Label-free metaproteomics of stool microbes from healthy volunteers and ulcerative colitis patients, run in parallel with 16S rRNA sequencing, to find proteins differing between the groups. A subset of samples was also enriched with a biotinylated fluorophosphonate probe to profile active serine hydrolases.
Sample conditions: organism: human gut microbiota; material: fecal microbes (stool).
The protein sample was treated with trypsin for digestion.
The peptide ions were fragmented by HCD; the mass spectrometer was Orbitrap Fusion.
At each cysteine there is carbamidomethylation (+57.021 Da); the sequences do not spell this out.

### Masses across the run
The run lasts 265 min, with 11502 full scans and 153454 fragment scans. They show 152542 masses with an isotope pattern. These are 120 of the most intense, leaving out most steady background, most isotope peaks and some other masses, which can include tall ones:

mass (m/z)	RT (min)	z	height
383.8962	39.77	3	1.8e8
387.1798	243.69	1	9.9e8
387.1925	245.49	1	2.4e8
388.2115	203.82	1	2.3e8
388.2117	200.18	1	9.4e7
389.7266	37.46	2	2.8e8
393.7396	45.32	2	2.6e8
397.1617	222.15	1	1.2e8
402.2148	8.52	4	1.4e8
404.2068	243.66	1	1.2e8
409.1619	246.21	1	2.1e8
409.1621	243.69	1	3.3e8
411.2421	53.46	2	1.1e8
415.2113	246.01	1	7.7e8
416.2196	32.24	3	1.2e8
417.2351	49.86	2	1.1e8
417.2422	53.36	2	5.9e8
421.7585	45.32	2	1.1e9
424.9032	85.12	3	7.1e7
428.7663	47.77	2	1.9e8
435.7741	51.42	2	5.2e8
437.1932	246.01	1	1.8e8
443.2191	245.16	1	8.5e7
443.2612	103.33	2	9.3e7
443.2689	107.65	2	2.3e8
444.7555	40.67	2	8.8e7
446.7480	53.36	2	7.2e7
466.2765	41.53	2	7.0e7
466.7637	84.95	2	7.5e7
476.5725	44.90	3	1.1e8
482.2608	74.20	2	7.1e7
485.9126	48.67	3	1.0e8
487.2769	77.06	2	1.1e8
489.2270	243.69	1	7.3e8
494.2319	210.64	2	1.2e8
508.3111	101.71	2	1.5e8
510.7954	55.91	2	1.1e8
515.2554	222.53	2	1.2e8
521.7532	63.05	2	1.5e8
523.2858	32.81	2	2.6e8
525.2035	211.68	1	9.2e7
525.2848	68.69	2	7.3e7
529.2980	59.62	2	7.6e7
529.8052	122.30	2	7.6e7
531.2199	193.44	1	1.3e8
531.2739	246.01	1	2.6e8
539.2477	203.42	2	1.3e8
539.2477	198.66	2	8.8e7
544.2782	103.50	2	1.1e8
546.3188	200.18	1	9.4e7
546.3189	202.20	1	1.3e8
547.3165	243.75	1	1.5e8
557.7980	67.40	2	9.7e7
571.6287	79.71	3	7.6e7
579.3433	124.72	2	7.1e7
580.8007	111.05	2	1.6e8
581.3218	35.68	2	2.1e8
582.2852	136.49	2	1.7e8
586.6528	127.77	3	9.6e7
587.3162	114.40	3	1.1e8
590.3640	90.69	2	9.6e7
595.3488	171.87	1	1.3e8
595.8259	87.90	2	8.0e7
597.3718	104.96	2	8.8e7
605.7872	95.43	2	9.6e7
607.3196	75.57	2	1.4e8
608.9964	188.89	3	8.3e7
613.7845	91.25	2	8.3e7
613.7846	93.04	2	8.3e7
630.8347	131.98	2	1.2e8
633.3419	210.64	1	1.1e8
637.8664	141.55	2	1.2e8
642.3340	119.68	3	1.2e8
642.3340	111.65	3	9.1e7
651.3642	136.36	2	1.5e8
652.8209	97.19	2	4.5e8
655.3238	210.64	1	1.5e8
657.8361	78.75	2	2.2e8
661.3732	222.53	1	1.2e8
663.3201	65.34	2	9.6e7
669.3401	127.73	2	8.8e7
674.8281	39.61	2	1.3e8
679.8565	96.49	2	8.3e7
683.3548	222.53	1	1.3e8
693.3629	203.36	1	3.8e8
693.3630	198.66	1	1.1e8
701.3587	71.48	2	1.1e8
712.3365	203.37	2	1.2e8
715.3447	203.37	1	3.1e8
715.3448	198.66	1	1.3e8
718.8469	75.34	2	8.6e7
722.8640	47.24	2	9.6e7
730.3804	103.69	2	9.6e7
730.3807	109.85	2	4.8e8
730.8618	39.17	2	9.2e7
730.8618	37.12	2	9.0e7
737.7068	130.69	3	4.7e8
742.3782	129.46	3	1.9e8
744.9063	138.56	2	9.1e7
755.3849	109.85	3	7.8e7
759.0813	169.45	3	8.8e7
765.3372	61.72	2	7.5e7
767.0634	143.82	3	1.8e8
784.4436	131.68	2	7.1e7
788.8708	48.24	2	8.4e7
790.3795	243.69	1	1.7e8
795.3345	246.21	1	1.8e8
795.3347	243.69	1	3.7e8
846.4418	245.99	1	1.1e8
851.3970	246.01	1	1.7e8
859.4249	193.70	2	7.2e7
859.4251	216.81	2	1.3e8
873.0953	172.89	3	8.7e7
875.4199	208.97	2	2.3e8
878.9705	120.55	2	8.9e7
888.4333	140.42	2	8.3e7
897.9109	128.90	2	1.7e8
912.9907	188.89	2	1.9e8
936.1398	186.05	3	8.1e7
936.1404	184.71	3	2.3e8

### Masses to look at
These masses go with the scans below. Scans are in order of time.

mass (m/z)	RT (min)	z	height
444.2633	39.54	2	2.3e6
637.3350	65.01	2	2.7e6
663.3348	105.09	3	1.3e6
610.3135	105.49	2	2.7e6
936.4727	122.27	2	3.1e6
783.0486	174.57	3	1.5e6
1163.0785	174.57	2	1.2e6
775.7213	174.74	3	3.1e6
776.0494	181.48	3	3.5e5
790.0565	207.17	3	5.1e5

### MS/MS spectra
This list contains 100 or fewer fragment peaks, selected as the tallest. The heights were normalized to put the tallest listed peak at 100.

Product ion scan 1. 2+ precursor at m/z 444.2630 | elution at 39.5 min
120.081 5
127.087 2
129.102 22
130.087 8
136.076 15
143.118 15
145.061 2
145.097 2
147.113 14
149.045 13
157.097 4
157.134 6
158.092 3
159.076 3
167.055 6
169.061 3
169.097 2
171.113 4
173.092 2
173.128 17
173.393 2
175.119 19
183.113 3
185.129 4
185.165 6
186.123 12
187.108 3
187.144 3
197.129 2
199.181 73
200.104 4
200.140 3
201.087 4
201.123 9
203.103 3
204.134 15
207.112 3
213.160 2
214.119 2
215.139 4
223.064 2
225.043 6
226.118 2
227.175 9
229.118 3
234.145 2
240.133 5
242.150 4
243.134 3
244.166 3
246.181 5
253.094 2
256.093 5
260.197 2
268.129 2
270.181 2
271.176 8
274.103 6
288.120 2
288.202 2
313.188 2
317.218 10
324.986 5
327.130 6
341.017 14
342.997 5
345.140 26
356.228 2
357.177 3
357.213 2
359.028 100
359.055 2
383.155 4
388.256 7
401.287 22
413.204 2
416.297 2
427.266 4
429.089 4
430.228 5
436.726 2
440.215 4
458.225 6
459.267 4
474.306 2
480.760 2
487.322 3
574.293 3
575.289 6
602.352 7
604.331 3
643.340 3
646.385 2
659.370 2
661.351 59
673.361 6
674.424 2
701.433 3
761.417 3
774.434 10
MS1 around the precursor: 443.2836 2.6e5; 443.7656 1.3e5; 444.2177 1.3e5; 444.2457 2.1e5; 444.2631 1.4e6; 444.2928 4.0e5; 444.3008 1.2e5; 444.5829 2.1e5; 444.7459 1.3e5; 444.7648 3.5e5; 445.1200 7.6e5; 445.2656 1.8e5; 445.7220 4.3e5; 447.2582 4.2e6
Call: LIGSEAIGK
ID confidence: 98%
Fragment ions:
* 129.102 = y1-H2O
* 130.087 = y1-NH3
* 147.113 = y1
* 186.123 = y2-H2O
* 187.108 = y2-NH3
* 199.181 = a2
* 204.134 = y2
* 227.175 = b2
* 242.150 = internal-AIG
* 256.093 = internal-GSE-H2O
* 274.103 = internal-GSE
* 288.120 = internal-SEA
* 317.218 = y3
* 345.140 = internal-GSEA
* 388.256 = y4
* 604.331 = y6
* 643.340 = y7-H2O
* 661.351 = y7
* 774.434 = y8

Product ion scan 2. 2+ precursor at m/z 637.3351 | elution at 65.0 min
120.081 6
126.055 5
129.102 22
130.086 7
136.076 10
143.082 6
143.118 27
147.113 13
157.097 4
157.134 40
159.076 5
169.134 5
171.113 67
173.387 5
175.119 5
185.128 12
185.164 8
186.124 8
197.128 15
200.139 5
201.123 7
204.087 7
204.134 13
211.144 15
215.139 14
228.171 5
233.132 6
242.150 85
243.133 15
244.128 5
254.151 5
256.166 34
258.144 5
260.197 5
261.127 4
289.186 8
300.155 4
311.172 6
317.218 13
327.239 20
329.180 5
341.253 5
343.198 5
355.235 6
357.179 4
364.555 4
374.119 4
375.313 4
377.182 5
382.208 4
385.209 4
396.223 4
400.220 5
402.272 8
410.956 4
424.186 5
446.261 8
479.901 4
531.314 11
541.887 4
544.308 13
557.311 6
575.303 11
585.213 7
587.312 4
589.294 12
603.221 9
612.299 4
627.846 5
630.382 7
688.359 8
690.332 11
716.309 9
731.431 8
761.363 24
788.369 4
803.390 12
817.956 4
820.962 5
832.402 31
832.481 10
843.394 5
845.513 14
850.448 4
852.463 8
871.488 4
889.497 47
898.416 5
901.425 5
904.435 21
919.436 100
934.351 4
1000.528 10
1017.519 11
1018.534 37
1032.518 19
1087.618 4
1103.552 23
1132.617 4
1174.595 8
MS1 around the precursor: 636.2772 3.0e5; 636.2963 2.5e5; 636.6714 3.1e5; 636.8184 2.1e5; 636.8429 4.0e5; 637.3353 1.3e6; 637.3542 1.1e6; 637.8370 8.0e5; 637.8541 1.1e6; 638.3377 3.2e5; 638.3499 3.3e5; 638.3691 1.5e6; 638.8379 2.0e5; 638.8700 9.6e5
Call: VAAISAADEE(me)VGK
ID confidence: 40%
Other possibilities: none of these, probability 60%
Fragment ions:
* 129.102 = y1-H2O
* 130.086 = y1-NH3
* 143.118 = a2
* 147.113 = y1
* 171.113 = b2
* 186.124 = y2-H2O
* 204.134 = y2
* 242.150 = b3
* 256.166 = internal-AAI
* 300.155 = internal-E(me)VG
* 327.239 = a4
* 343.198 = internal-AAIS
* 355.235 = b4
* 446.261 = y4
* 575.303 = y5
* 690.332 = y6
* 761.363 = y7
* 832.402 = y8
* 901.425 = y9-H2O
* 919.436 = y9
* 1032.518 = y10
* 1103.552 = y11
* 1174.595 = y12

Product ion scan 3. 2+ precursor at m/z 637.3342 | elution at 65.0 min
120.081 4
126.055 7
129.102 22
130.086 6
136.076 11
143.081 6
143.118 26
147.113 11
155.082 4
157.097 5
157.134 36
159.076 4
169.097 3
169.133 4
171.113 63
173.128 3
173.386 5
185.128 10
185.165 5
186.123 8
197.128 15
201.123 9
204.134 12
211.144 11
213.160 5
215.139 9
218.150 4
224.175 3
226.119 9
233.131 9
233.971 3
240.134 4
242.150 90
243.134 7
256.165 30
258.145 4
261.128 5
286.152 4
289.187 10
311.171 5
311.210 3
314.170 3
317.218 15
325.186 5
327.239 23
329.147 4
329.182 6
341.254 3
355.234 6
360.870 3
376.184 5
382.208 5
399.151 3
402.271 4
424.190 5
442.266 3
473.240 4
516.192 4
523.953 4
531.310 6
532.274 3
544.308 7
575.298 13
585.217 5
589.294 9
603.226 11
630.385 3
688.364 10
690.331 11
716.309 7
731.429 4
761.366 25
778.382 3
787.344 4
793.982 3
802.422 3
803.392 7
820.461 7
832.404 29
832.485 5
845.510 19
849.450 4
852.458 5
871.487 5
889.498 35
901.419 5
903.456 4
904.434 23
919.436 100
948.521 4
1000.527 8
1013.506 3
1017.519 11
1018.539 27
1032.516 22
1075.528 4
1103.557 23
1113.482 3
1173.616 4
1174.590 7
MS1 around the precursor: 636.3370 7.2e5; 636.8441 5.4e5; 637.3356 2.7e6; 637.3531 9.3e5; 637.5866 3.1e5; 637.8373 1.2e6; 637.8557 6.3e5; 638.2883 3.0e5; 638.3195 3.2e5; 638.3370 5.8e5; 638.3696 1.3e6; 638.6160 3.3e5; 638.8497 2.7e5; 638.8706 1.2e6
Call: VAAISAADE(me)EVGK
ID confidence: 25%
Other possibilities: VAAISAADEE(me)VGK, probability 25%; none of these, probability 50%
Localization is not certain.
Fragment ions, taking the likeliest candidate:
* 129.102 = y1-H2O
* 130.086 = y1-NH3
* 143.081 = internal-AA
* 143.118 = a2
* 147.113 = y1
* 157.097 = internal-VG
* 157.134 = internal-AI-CO
* 159.076 = internal-SA
* 171.113 = b2
* 173.128 = internal-IS-CO
* 185.128 = internal-AI
* 186.123 = y2-H2O
* 201.123 = internal-IS
* 204.134 = y2
* 242.150 = b3
* 256.165 = internal-AAI
* 327.239 = a4
* 355.234 = b4
* 442.266 = b5
* 575.298 = y5
* 690.331 = y6
* 761.366 = y7
* 832.404 = y8
* 901.419 = y9-H2O
* 919.436 = y9
* 1032.516 = y10
* 1103.557 = y11
* 1174.590 = y12

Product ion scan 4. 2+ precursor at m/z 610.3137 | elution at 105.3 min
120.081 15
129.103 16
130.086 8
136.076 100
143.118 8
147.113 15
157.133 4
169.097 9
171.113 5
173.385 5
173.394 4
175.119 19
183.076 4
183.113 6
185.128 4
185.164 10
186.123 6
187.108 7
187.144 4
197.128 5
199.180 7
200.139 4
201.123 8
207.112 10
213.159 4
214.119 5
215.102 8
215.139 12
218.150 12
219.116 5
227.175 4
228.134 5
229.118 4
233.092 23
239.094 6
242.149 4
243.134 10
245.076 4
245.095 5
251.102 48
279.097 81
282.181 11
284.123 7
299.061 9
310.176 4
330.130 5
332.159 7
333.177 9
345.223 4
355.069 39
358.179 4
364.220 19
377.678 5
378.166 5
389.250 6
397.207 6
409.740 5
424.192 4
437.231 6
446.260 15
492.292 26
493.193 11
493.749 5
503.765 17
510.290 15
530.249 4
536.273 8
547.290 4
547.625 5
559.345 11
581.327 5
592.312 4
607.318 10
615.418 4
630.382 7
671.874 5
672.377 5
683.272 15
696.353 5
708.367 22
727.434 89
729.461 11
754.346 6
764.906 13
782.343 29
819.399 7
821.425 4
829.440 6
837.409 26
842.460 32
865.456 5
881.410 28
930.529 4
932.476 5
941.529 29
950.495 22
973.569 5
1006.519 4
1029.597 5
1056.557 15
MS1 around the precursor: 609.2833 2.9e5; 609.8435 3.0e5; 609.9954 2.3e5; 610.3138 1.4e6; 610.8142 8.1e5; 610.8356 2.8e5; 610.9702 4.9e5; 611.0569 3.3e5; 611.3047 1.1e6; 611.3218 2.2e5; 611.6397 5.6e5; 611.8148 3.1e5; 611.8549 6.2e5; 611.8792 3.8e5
Call: YDVDPALLDAK
ID confidence: 99%
Fragment ions:
* 129.103 = y1-H2O
* 130.086 = y1-NH3
* 136.076 = Imm-Y
* 147.113 = y1
* 157.133 = internal-AL-CO
* 169.097 = internal-PA
* 185.128 = internal-AL
* 187.108 = internal-DV-CO
* 199.180 = internal-LL-CO
* 200.139 = y2-H2O
* 201.123 = y2-NH3
* 215.102 = internal-DV
* 218.150 = y2
* 227.175 = internal-LL
* 229.118 = internal-LD
* 251.102 = a2
* 279.097 = b2
* 282.181 = internal-PAL
* 284.123 = internal-DPA
* 330.130 = internal-DVD
* 333.177 = y3
* 364.220 = y7^2
* 378.166 = b3
* 397.207 = internal-DPAL
* 446.260 = y4
* 493.193 = b4
* 510.290 = internal-PALLD
* 559.345 = y5
* 581.327 = internal-PALLDA
* 630.382 = y6
* 727.434 = y7
* 842.460 = y8
* 941.529 = y9
* 1056.557 = y10
Probable second peptide in the scan: ASQHGSDVVIETDFGLR (3+), giving y1 175.119, y3 345.223, b4 424.192, y4 492.292, y5 607.318, b7 683.272, y6 708.367, b8 782.343, y7 837.409, b9 881.410, y8 950.495

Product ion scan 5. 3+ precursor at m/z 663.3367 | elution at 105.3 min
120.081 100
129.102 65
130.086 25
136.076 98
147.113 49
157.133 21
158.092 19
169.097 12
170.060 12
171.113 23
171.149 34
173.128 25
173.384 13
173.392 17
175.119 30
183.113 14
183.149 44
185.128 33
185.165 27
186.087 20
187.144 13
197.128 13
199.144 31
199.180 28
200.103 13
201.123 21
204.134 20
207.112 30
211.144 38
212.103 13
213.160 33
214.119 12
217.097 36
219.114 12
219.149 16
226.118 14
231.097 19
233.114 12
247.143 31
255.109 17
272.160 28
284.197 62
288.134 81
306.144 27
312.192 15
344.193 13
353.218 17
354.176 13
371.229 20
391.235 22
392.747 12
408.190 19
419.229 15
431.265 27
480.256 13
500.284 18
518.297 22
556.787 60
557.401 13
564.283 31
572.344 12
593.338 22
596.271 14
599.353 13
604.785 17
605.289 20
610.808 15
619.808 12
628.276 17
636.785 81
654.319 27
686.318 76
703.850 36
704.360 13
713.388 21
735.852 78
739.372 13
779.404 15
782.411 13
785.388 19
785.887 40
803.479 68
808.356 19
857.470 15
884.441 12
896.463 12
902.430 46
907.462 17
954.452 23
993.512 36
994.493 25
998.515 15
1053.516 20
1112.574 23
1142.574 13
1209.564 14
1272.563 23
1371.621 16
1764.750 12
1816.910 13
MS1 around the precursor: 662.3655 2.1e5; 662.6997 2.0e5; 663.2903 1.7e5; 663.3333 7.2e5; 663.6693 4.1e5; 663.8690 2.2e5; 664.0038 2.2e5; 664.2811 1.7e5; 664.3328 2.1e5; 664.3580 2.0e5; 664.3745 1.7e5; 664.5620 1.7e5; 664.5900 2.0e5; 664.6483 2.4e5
Call: FSALVVVGDENGHVGVGM(ox)GK
ID confidence: 90%
Fragment ions:
* 120.081 = Imm-F
* 129.102 = y1-H2O
* 130.086 = y1-NH3
* 147.113 = y1
* 204.134 = y2
* 207.112 = a2
* 214.119 = internal-GVG
* 217.097 = b2-H2O
* 272.160 = internal-SAL
* 284.197 = internal-ALV
* 288.134 = b3-H2O
* 306.144 = b3
* 344.193 = y4-CH4SO
* 371.229 = internal-SALV
* 391.235 = a4
* 408.190 = y4
* 419.229 = b4
* 500.284 = b5-H2O
* 518.297 = b5
* 564.283 = y6
* 599.353 = b6-H2O
* 604.785 = y13-CH4SO^2
* 605.289 = y13-CH4SO^2 13C
* 628.276 = y13-NH3^2
* 636.785 = y13^2
* 654.319 = b13-H2O^2
* 686.318 = y14^2
* 703.850 = b14-H2O^2
* 735.852 = y15^2
* 785.388 = y16^2
* 954.452 = y10-NH3
* 994.493 = p^2
* 1272.563 = y13
* 1371.621 = y14

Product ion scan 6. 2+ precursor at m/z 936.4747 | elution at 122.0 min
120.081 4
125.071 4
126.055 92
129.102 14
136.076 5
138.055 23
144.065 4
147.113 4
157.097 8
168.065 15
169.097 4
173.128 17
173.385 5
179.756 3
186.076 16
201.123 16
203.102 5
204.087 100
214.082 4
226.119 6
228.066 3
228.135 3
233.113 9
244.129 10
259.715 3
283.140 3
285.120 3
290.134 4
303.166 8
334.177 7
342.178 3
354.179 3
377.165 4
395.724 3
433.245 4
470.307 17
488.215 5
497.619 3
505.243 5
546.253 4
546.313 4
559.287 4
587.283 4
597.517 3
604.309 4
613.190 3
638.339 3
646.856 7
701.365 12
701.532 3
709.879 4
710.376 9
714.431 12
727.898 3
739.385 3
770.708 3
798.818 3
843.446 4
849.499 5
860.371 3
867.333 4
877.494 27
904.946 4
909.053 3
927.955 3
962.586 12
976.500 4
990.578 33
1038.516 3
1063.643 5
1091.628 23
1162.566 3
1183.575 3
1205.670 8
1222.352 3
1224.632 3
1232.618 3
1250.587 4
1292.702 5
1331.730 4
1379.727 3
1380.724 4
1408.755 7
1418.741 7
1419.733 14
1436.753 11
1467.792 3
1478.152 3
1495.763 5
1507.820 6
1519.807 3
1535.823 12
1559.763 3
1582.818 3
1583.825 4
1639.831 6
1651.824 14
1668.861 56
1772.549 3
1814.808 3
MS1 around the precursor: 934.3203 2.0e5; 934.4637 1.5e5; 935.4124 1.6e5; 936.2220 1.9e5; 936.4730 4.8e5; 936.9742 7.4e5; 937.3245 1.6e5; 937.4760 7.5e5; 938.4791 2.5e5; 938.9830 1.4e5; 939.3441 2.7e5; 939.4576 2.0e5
Call: TVIRPFYLTNSS(hexnac)GVD
ID confidence: 40%
Other possibilities: TVIRPFYLTN(hexnac)SSGVD, probability 25%; TVIRPFYLTNS(hexnac)SGVD, probability 20%; none of these, probability 15%
Localization is not certain.
Fragment ions, taking the likeliest candidate:
* 120.081 = Imm-F
* 136.076 = Imm-Y
* 173.128 = a2
* 201.123 = b2
* 233.113 = y2
* 290.134 = y3
* 470.307 = b4
* 546.313 = b9^2
* 638.339 = b11-NH3^2
* 646.856 = b11^2
* 714.431 = b6
* 849.499 = a7
* 877.494 = b7
* 927.955 = p-NH3^2
* 962.586 = a8
* 990.578 = b8
* 1091.628 = b9
* 1205.670 = b10
* 1292.702 = b11
* 1582.818 = b12
* 1583.825 = b12 13C
* 1639.831 = b13

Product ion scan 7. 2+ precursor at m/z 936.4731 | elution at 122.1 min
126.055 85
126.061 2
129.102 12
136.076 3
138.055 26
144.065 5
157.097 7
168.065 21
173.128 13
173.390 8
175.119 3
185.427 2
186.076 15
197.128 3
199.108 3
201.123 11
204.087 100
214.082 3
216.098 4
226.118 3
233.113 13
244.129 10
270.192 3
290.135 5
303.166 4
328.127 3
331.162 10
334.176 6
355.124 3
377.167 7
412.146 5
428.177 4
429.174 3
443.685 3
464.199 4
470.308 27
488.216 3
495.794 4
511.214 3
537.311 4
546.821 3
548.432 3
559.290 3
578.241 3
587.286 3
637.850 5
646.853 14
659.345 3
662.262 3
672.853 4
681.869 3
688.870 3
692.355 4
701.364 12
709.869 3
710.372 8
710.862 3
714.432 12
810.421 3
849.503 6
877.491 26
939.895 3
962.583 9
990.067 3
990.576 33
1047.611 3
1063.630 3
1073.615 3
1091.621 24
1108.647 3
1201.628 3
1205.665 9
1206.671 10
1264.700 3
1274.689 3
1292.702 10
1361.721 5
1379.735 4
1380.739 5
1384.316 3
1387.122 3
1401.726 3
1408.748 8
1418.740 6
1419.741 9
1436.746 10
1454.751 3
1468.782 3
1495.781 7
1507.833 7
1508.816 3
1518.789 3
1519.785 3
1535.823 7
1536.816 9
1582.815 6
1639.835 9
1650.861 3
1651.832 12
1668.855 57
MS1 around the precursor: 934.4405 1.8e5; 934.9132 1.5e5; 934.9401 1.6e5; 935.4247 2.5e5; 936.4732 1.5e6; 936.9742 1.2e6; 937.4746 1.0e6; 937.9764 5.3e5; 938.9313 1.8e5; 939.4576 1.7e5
Call: TVIRPFYLTN(hexnac)SSGVD
ID confidence: 70%
Other possibilities: TVIRPFYLTNSS(hexnac)GVD, probability 15%; none of these, probability 15%
Localization is not certain.
Fragment ions, taking the likeliest candidate:
* 136.076 = Imm-Y
* 173.128 = a2
* 201.123 = b2
* 226.118 = internal-SGV-H2O
* 233.113 = y2
* 244.129 = internal-SGV
* 290.135 = y3
* 331.162 = internal-SSGV
* 377.167 = y4
* 464.199 = y5
* 470.308 = b4
* 495.794 = b8^2
* 537.311 = b9-H2O^2
* 714.432 = b6
* 849.503 = a7
* 877.491 = b7
* 962.583 = a8
* 990.576 = b8
* 1063.630 = a9
* 1073.615 = b9-H2O
* 1091.621 = b9
* 1408.748 = b10
* 1495.781 = b11
* 1582.815 = b12
* 1639.835 = b13

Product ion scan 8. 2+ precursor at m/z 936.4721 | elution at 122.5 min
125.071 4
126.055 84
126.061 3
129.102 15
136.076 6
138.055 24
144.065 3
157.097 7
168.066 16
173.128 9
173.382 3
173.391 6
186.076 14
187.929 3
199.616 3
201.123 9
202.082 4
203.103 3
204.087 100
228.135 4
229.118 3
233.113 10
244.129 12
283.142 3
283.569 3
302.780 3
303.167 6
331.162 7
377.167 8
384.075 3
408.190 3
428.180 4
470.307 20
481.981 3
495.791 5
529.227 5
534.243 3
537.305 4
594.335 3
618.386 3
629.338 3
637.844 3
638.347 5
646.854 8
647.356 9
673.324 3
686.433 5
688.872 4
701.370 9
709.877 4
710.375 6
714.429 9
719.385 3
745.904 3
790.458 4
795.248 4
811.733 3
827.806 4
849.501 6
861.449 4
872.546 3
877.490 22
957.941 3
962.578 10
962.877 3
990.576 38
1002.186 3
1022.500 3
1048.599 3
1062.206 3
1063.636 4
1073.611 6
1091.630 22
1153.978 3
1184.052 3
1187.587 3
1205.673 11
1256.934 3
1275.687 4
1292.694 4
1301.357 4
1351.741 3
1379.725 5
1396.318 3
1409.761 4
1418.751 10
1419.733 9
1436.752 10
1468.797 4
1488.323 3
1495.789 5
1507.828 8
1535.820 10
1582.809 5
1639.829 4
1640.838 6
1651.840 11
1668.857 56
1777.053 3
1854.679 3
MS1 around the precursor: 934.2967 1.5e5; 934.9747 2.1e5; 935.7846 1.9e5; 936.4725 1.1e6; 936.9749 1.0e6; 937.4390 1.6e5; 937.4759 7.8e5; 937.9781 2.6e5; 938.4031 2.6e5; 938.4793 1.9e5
Call: TVIRPFYLTNSS(hexnac)GVD
ID confidence: 50%
Other possibilities: TVIRPFYLTNS(hexnac)SGVD, probability 30%; none of these, probability 20%
Localization is not certain.
Fragment ions, taking the likeliest candidate:
* 136.076 = Imm-Y
* 173.128 = a2
* 201.123 = b2
* 233.113 = y2
* 408.190 = internal-PFY
* 470.307 = b4
* 495.791 = b8^2
* 534.243 = internal-SS(hexnac)GV
* 537.305 = b9-H2O^2
* 594.335 = b10-H2O^2
* 637.844 = b11-H2O^2
* 638.347 = b11-H2O^2 13C
* 646.854 = b11^2
* 647.356 = b11^2 13C
* 686.433 = a6
* 714.429 = b6
* 849.501 = a7
* 877.490 = b7
* 962.578 = a8
* 990.576 = b8
* 1073.611 = b9-H2O
* 1091.630 = b9
* 1205.673 = b10
* 1292.694 = b11
* 1582.809 = b12
* 1639.829 = b13
* 1640.838 = b13 13C

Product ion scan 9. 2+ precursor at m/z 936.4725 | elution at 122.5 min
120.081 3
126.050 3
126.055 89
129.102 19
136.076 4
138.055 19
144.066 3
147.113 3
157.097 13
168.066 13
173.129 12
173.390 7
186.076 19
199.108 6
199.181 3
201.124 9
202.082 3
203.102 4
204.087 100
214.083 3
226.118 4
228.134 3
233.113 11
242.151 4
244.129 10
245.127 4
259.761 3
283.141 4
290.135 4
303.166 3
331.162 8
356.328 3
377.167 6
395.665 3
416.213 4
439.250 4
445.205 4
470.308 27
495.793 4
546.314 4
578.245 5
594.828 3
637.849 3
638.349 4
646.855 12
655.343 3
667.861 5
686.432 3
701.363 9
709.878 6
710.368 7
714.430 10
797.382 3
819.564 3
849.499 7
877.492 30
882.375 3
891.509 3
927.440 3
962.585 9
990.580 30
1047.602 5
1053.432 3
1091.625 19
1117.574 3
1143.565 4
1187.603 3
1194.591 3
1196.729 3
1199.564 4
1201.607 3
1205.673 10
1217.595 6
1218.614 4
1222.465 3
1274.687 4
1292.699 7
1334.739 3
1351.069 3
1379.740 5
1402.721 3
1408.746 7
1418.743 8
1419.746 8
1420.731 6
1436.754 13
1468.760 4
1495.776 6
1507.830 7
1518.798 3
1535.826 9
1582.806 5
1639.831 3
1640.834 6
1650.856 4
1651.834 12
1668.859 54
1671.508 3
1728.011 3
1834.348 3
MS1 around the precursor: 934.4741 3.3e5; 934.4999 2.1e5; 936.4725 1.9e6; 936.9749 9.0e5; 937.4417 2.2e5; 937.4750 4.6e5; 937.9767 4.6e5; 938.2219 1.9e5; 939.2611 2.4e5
Call: TVIRPFYLTNSS(hexnac)GVD
ID confidence: 60%
Other possibilities: TVIRPFYLTN(hexnac)SSGVD, probability 20%; TVIRPFYLTNS(hexnac)SGVD, probability 5%
Localization is not certain.
Fragment ions, taking the likeliest candidate:
* 120.081 = Imm-F
* 136.076 = Imm-Y
* 173.129 = a2
* 201.124 = b2
* 233.113 = y2
* 290.135 = y3
* 416.213 = internal-LTNS
* 439.250 = b7^2
* 470.308 = b4
* 495.793 = b8^2
* 546.314 = b9^2
* 594.828 = b10-NH3^2
* 637.849 = b11-H2O^2
* 638.349 = b11-H2O^2 13C
* 646.855 = b11^2
* 686.432 = a6
* 714.430 = b6
* 849.499 = a7
* 877.492 = b7
* 882.375 = y7
* 962.585 = a8
* 990.580 = b8
* 1091.625 = b9
* 1205.673 = b10
* 1274.687 = b11-H2O
* 1292.699 = b11
* 1582.806 = b12
* 1639.831 = b13
* 1640.834 = b13 13C

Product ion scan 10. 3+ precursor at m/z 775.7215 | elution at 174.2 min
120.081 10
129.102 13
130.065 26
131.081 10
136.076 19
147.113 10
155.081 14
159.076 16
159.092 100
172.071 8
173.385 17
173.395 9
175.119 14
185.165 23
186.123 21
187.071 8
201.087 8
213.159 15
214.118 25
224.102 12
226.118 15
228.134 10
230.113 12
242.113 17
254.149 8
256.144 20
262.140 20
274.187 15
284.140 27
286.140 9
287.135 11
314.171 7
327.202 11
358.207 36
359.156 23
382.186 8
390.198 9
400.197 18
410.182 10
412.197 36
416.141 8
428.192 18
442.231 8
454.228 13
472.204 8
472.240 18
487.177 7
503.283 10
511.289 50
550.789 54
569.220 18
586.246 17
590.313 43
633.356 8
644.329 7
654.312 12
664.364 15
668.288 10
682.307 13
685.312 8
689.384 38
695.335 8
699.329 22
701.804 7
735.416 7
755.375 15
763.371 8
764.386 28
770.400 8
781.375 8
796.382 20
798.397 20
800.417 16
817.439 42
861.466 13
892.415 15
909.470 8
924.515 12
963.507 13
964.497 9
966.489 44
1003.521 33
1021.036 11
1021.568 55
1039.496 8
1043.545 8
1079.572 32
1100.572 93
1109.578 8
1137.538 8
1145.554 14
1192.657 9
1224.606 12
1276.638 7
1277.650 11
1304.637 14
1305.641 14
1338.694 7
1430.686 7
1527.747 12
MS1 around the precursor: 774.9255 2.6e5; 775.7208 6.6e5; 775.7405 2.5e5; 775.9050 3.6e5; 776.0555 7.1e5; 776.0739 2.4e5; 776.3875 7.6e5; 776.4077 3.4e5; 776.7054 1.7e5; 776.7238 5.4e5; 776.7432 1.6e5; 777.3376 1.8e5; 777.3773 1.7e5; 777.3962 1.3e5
Call: IVNGEDAVPGSWPWQVSLQDK
ID confidence: 99%
Fragment ions:
* 129.102 = y1-H2O
* 147.113 = y1
* 159.092 = Imm-W
* 185.165 = a2
* 213.159 = b2
* 224.102 = internal-PGS-H2O
* 242.113 = internal-PGS
* 254.149 = internal-VPG
* 262.140 = y2
* 286.140 = internal-DAV
* 327.202 = b3
* 390.198 = y3
* 412.197 = internal-PWQ
* 416.141 = internal-NGED
* 428.192 = internal-PGSW
* 503.283 = y4
* 550.789 = y9^2
* 590.313 = y5
* 682.307 = b7-NH3
* 689.384 = y6
* 699.329 = b7
* 755.375 = y13-H2O^2
* 764.386 = y13^2
* 770.400 = a8
* 781.375 = b8-NH3
* 798.397 = b8
* 800.417 = y7-NH3
* 817.439 = y7
* 1003.521 = y8
* 1039.496 = b11
* 1100.572 = y9
* 1527.747 = y13

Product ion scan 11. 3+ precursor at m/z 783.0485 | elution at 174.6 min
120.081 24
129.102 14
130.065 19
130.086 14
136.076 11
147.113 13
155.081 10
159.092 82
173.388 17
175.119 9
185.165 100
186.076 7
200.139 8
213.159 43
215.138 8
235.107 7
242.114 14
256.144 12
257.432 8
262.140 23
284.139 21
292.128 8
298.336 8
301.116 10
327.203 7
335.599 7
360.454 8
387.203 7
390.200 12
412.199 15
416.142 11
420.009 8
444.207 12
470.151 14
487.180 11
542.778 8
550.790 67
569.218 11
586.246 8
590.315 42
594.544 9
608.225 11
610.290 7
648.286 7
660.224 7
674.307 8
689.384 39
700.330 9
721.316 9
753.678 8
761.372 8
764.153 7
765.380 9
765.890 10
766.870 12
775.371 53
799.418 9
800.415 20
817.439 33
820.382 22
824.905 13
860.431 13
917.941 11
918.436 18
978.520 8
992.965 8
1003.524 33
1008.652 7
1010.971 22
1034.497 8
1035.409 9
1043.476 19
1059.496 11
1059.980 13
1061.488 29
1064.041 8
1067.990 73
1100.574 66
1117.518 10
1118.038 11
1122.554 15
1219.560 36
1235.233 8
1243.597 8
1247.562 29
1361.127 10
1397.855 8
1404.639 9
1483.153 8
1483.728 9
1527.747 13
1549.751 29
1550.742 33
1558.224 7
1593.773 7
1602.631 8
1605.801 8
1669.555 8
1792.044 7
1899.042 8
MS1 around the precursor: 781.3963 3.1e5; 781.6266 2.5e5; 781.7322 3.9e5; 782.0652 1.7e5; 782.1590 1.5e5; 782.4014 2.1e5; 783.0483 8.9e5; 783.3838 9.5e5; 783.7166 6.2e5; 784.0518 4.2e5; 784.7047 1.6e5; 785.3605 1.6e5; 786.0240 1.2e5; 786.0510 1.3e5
Relative to scan 10, this peptide measures about 21.98 Da heavier. Recurring here: scan 10's y3, y5, y6, y7, y8, y9, y9^2 and y13. Moved by the same mass: scan 10's b7 to 721.316, b8 to 820.382, b11 to 1061.488.
Call: IVNGEDAVPGSWPWQVSLQDK + a sodium ion in place of a proton (+21.982 Da) (site open)
ID confidence: 90%
Fragment ions:
* 129.102 = y1-H2O
* 130.086 = y1-NH3
* 147.113 = y1
* 155.081 = internal-PG
* 159.092 = Imm-W
* 185.165 = a2
* 213.159 = b2
* 242.114 = internal-PGS
* 256.144 = internal-WP-CO
* 262.140 = y2
* 284.139 = internal-WP
* 301.116 = internal-NGE
* 327.203 = b3
* 390.200 = y3
* 412.199 = internal-PWQ
* 444.207 = internal-SLQD
* 550.790 = y9^2
* 590.315 = y5
* 689.384 = y6
* 721.316 = b7
* 800.415 = y7-NH3
* 817.439 = y7
* 820.382 = b8
* 917.941 = y16^2
* 918.436 = y16^2 13C
* 1003.524 = y8
* 1010.971 = y18^2
* 1043.476 = b11-H2O
* 1061.488 = b11
* 1067.990 = y19^2
* 1100.574 = y9
* 1117.518 = y20^2
* 1247.562 = b12
* 1527.747 = y13

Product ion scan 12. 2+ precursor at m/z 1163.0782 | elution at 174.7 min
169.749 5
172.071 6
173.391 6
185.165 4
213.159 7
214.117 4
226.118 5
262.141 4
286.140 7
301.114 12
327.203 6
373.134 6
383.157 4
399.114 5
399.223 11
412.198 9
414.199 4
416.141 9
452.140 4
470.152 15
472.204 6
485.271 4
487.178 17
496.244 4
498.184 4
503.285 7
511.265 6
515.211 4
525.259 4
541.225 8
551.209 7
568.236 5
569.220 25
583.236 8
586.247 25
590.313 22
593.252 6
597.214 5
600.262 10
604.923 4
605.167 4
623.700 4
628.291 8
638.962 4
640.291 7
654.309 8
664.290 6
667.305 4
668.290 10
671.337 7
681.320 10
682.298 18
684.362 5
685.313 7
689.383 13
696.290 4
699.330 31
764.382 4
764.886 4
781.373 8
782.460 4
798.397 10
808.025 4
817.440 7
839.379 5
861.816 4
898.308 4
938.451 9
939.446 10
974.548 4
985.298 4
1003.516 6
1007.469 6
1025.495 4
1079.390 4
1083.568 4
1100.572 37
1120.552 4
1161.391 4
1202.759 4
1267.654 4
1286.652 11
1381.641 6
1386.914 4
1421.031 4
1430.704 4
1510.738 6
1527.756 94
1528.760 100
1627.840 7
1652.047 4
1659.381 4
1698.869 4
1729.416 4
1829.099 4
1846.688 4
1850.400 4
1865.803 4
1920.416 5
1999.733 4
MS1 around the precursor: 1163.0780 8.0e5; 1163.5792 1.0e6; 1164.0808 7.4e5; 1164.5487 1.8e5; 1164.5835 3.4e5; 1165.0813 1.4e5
The same neutral mass as scan 10, at another charge. The peaks in common include scan 10's y4, y5, y6, y7, y8, y9, y13 and y13^2.
Call: IVNGEDAVPGSWPWQVSLQDK
ID confidence: 99%
Fragment ions:
* 185.165 = a2
* 213.159 = b2
* 262.141 = y2
* 286.140 = internal-DAV
* 301.114 = internal-NGE
* 327.203 = b3
* 373.134 = internal-GEDA
* 412.198 = internal-PWQ
* 416.141 = internal-NGED
* 485.271 = y4-H2O
* 496.244 = b5-NH3
* 503.285 = y4
* 511.265 = internal-PWQV
* 590.313 = y5
* 628.291 = b6
* 671.337 = a7
* 681.320 = b7-H2O
* 682.298 = b7-NH3
* 689.383 = y6
* 699.330 = b7
* 764.382 = y13^2
* 764.886 = y13^2 13C
* 781.373 = b8-NH3
* 798.397 = b8
* 817.440 = y7
* 1003.516 = y8
* 1100.572 = y9
* 1286.652 = y10
* 1430.704 = y12
* 1510.738 = y13-NH3
* 1527.756 = y13
* 1528.760 = y13 13C

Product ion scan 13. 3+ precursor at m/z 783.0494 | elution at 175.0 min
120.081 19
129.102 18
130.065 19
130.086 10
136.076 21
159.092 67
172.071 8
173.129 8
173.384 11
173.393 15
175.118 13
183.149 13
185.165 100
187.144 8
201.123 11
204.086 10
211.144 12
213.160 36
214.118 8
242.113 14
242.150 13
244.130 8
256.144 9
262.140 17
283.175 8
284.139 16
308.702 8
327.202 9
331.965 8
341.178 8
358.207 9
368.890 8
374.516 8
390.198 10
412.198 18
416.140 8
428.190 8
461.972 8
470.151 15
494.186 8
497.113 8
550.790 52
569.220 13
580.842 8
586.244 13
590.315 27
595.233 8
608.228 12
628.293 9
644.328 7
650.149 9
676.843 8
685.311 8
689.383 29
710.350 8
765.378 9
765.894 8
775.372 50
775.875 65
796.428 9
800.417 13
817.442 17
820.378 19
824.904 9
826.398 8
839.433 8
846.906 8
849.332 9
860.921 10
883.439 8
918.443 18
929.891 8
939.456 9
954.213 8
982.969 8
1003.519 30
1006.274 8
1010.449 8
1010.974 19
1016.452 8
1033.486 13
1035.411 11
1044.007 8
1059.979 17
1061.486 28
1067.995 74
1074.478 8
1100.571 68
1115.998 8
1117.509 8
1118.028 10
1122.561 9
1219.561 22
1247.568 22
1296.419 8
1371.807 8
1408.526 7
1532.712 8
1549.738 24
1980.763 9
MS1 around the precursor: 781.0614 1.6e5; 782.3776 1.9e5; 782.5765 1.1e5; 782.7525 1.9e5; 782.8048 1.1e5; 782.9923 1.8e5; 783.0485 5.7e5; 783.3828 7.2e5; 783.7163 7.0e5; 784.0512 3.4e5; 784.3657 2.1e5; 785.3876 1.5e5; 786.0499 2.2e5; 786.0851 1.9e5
Call: none found

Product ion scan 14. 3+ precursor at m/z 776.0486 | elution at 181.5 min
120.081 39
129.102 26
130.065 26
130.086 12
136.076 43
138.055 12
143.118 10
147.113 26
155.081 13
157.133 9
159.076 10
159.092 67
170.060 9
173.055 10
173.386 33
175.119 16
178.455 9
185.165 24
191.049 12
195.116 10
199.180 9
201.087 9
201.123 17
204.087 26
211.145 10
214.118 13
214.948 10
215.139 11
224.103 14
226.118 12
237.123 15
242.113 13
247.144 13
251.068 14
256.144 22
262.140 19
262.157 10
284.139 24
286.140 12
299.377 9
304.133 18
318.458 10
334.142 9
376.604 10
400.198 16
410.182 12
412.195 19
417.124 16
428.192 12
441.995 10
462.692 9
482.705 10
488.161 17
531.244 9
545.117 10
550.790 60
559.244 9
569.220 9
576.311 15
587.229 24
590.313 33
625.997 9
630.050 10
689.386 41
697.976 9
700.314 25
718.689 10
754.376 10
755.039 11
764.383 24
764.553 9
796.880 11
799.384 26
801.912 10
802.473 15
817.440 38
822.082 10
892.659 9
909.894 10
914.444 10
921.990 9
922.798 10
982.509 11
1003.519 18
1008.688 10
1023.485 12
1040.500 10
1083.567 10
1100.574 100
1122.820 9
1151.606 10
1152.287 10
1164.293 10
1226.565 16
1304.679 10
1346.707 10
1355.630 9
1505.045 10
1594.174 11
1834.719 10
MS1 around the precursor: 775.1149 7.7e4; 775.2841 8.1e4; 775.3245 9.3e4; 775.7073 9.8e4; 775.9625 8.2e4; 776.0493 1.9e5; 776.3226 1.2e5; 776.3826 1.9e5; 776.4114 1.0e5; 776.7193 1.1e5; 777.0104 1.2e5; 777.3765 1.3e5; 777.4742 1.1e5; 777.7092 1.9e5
Against scan 10, the neutral mass is about 0.98 Da heavier. Recurring here: scan 10's y2, y5, y6, y7, y8, y9, y9^2 and y13^2. Shifted by that mass: that scan's b7 to 700.314, b8 to 799.384.
Call: IVN(deam)GEDAVPGSWPWQVSLQDK
ID confidence: 85%
Other possibilities: none of these, probability 15%
Fragment ions:
* 129.102 = y1-H2O
* 130.086 = y1-NH3
* 147.113 = y1
* 159.092 = Imm-W
* 185.165 = a2
* 224.103 = internal-PGS-H2O
* 242.113 = internal-PGS
* 262.140 = y2
* 286.140 = internal-DAV
* 412.195 = internal-PWQ
* 417.124 = internal-N(deam)GED
* 428.192 = internal-PGSW
* 550.790 = y9^2
* 590.313 = y5
* 689.386 = y6
* 700.314 = b7
* 764.383 = y13^2
* 799.384 = b8
* 817.440 = y7
* 1003.519 = y8
* 1100.574 = y9
* 1226.565 = b12

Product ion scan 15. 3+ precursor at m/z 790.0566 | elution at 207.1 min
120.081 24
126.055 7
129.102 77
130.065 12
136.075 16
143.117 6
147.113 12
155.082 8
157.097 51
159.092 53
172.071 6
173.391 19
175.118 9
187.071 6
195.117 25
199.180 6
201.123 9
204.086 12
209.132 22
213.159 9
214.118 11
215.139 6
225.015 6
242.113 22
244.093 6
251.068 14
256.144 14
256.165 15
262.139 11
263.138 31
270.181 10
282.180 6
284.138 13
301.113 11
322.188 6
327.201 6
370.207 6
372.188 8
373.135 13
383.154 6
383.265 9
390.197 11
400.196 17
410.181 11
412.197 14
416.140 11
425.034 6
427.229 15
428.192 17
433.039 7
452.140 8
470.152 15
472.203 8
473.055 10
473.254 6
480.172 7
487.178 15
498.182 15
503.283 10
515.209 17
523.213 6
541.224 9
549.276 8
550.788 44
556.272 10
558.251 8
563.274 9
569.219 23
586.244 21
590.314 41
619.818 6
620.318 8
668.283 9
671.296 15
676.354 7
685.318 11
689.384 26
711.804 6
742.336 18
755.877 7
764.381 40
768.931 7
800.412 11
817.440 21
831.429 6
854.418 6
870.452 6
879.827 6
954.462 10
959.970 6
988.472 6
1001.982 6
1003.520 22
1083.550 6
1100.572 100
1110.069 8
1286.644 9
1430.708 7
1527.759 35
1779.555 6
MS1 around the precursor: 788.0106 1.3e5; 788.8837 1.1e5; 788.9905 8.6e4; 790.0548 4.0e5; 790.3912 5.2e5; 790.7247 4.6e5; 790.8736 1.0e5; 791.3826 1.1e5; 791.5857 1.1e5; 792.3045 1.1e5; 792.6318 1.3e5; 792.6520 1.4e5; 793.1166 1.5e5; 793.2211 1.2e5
Compared with scan 10, this peptide measures about 43.01 Da heavier. Recurring here: scan 10's y5, y6, y7, y8, y9, y9^2, y13 and y13^2. Moved by the same mass: that scan's b2 to 256.165, b3 to 370.207, b7 to 742.336.
Call: (carb)-IVNGEDAVPGSWPWQVSLQDK
ID confidence: 90%
Fragment ions:
* 129.102 = a1
* 147.113 = y1
* 155.082 = internal-PG
* 157.097 = b1
* 159.092 = Imm-W
* 172.071 = internal-NG
* 187.071 = internal-GE
* 201.123 = internal-SL
* 214.118 = internal-VN
* 242.113 = internal-PGS
* 244.093 = internal-QD
* 256.144 = internal-WP-CO
* 256.165 = b2
* 262.139 = y2
* 284.138 = internal-WP
* 301.113 = internal-NGE
* 370.207 = b3
* 372.188 = y3-H2O
* 373.135 = internal-GEDA
* 390.197 = y3
* 412.197 = internal-PWQ
* 416.140 = internal-NGED
* 427.229 = b4
* 428.192 = internal-PGSW
* 503.283 = y4
* 550.788 = y9^2
* 556.272 = b5
* 590.314 = y5
* 671.296 = b6
* 689.384 = y6
* 742.336 = b7
* 764.381 = y13^2
* 800.412 = y7-NH3
* 817.440 = y7
* 1003.520 = y8
* 1083.550 = y9-NH3
* 1100.572 = y9
* 1286.644 = y10
* 1430.708 = y12
* 1527.759 = y13

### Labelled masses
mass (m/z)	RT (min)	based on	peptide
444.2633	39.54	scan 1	LIGSEAIGK
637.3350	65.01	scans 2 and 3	VAAISAADEE(me)VGK (only a guess)
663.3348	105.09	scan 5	FSALVVVGDENGHVGVGM(ox)GK
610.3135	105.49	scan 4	YDVDPALLDAK
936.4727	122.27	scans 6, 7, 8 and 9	TVIRPFYLTN(hexnac)SSGVD (site uncertain)
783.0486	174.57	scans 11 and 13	IVNGEDAVPGSWPWQVSLQDK, carrying a sodium ion in place of a proton (+21.982 Da) at an undetermined site
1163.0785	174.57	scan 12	IVNGEDAVPGSWPWQVSLQDK
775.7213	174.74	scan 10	IVNGEDAVPGSWPWQVSLQDK
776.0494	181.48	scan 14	IVN(deam)GEDAVPGSWPWQVSLQDK
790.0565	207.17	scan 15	(carb)-IVNGEDAVPGSWPWQVSLQDK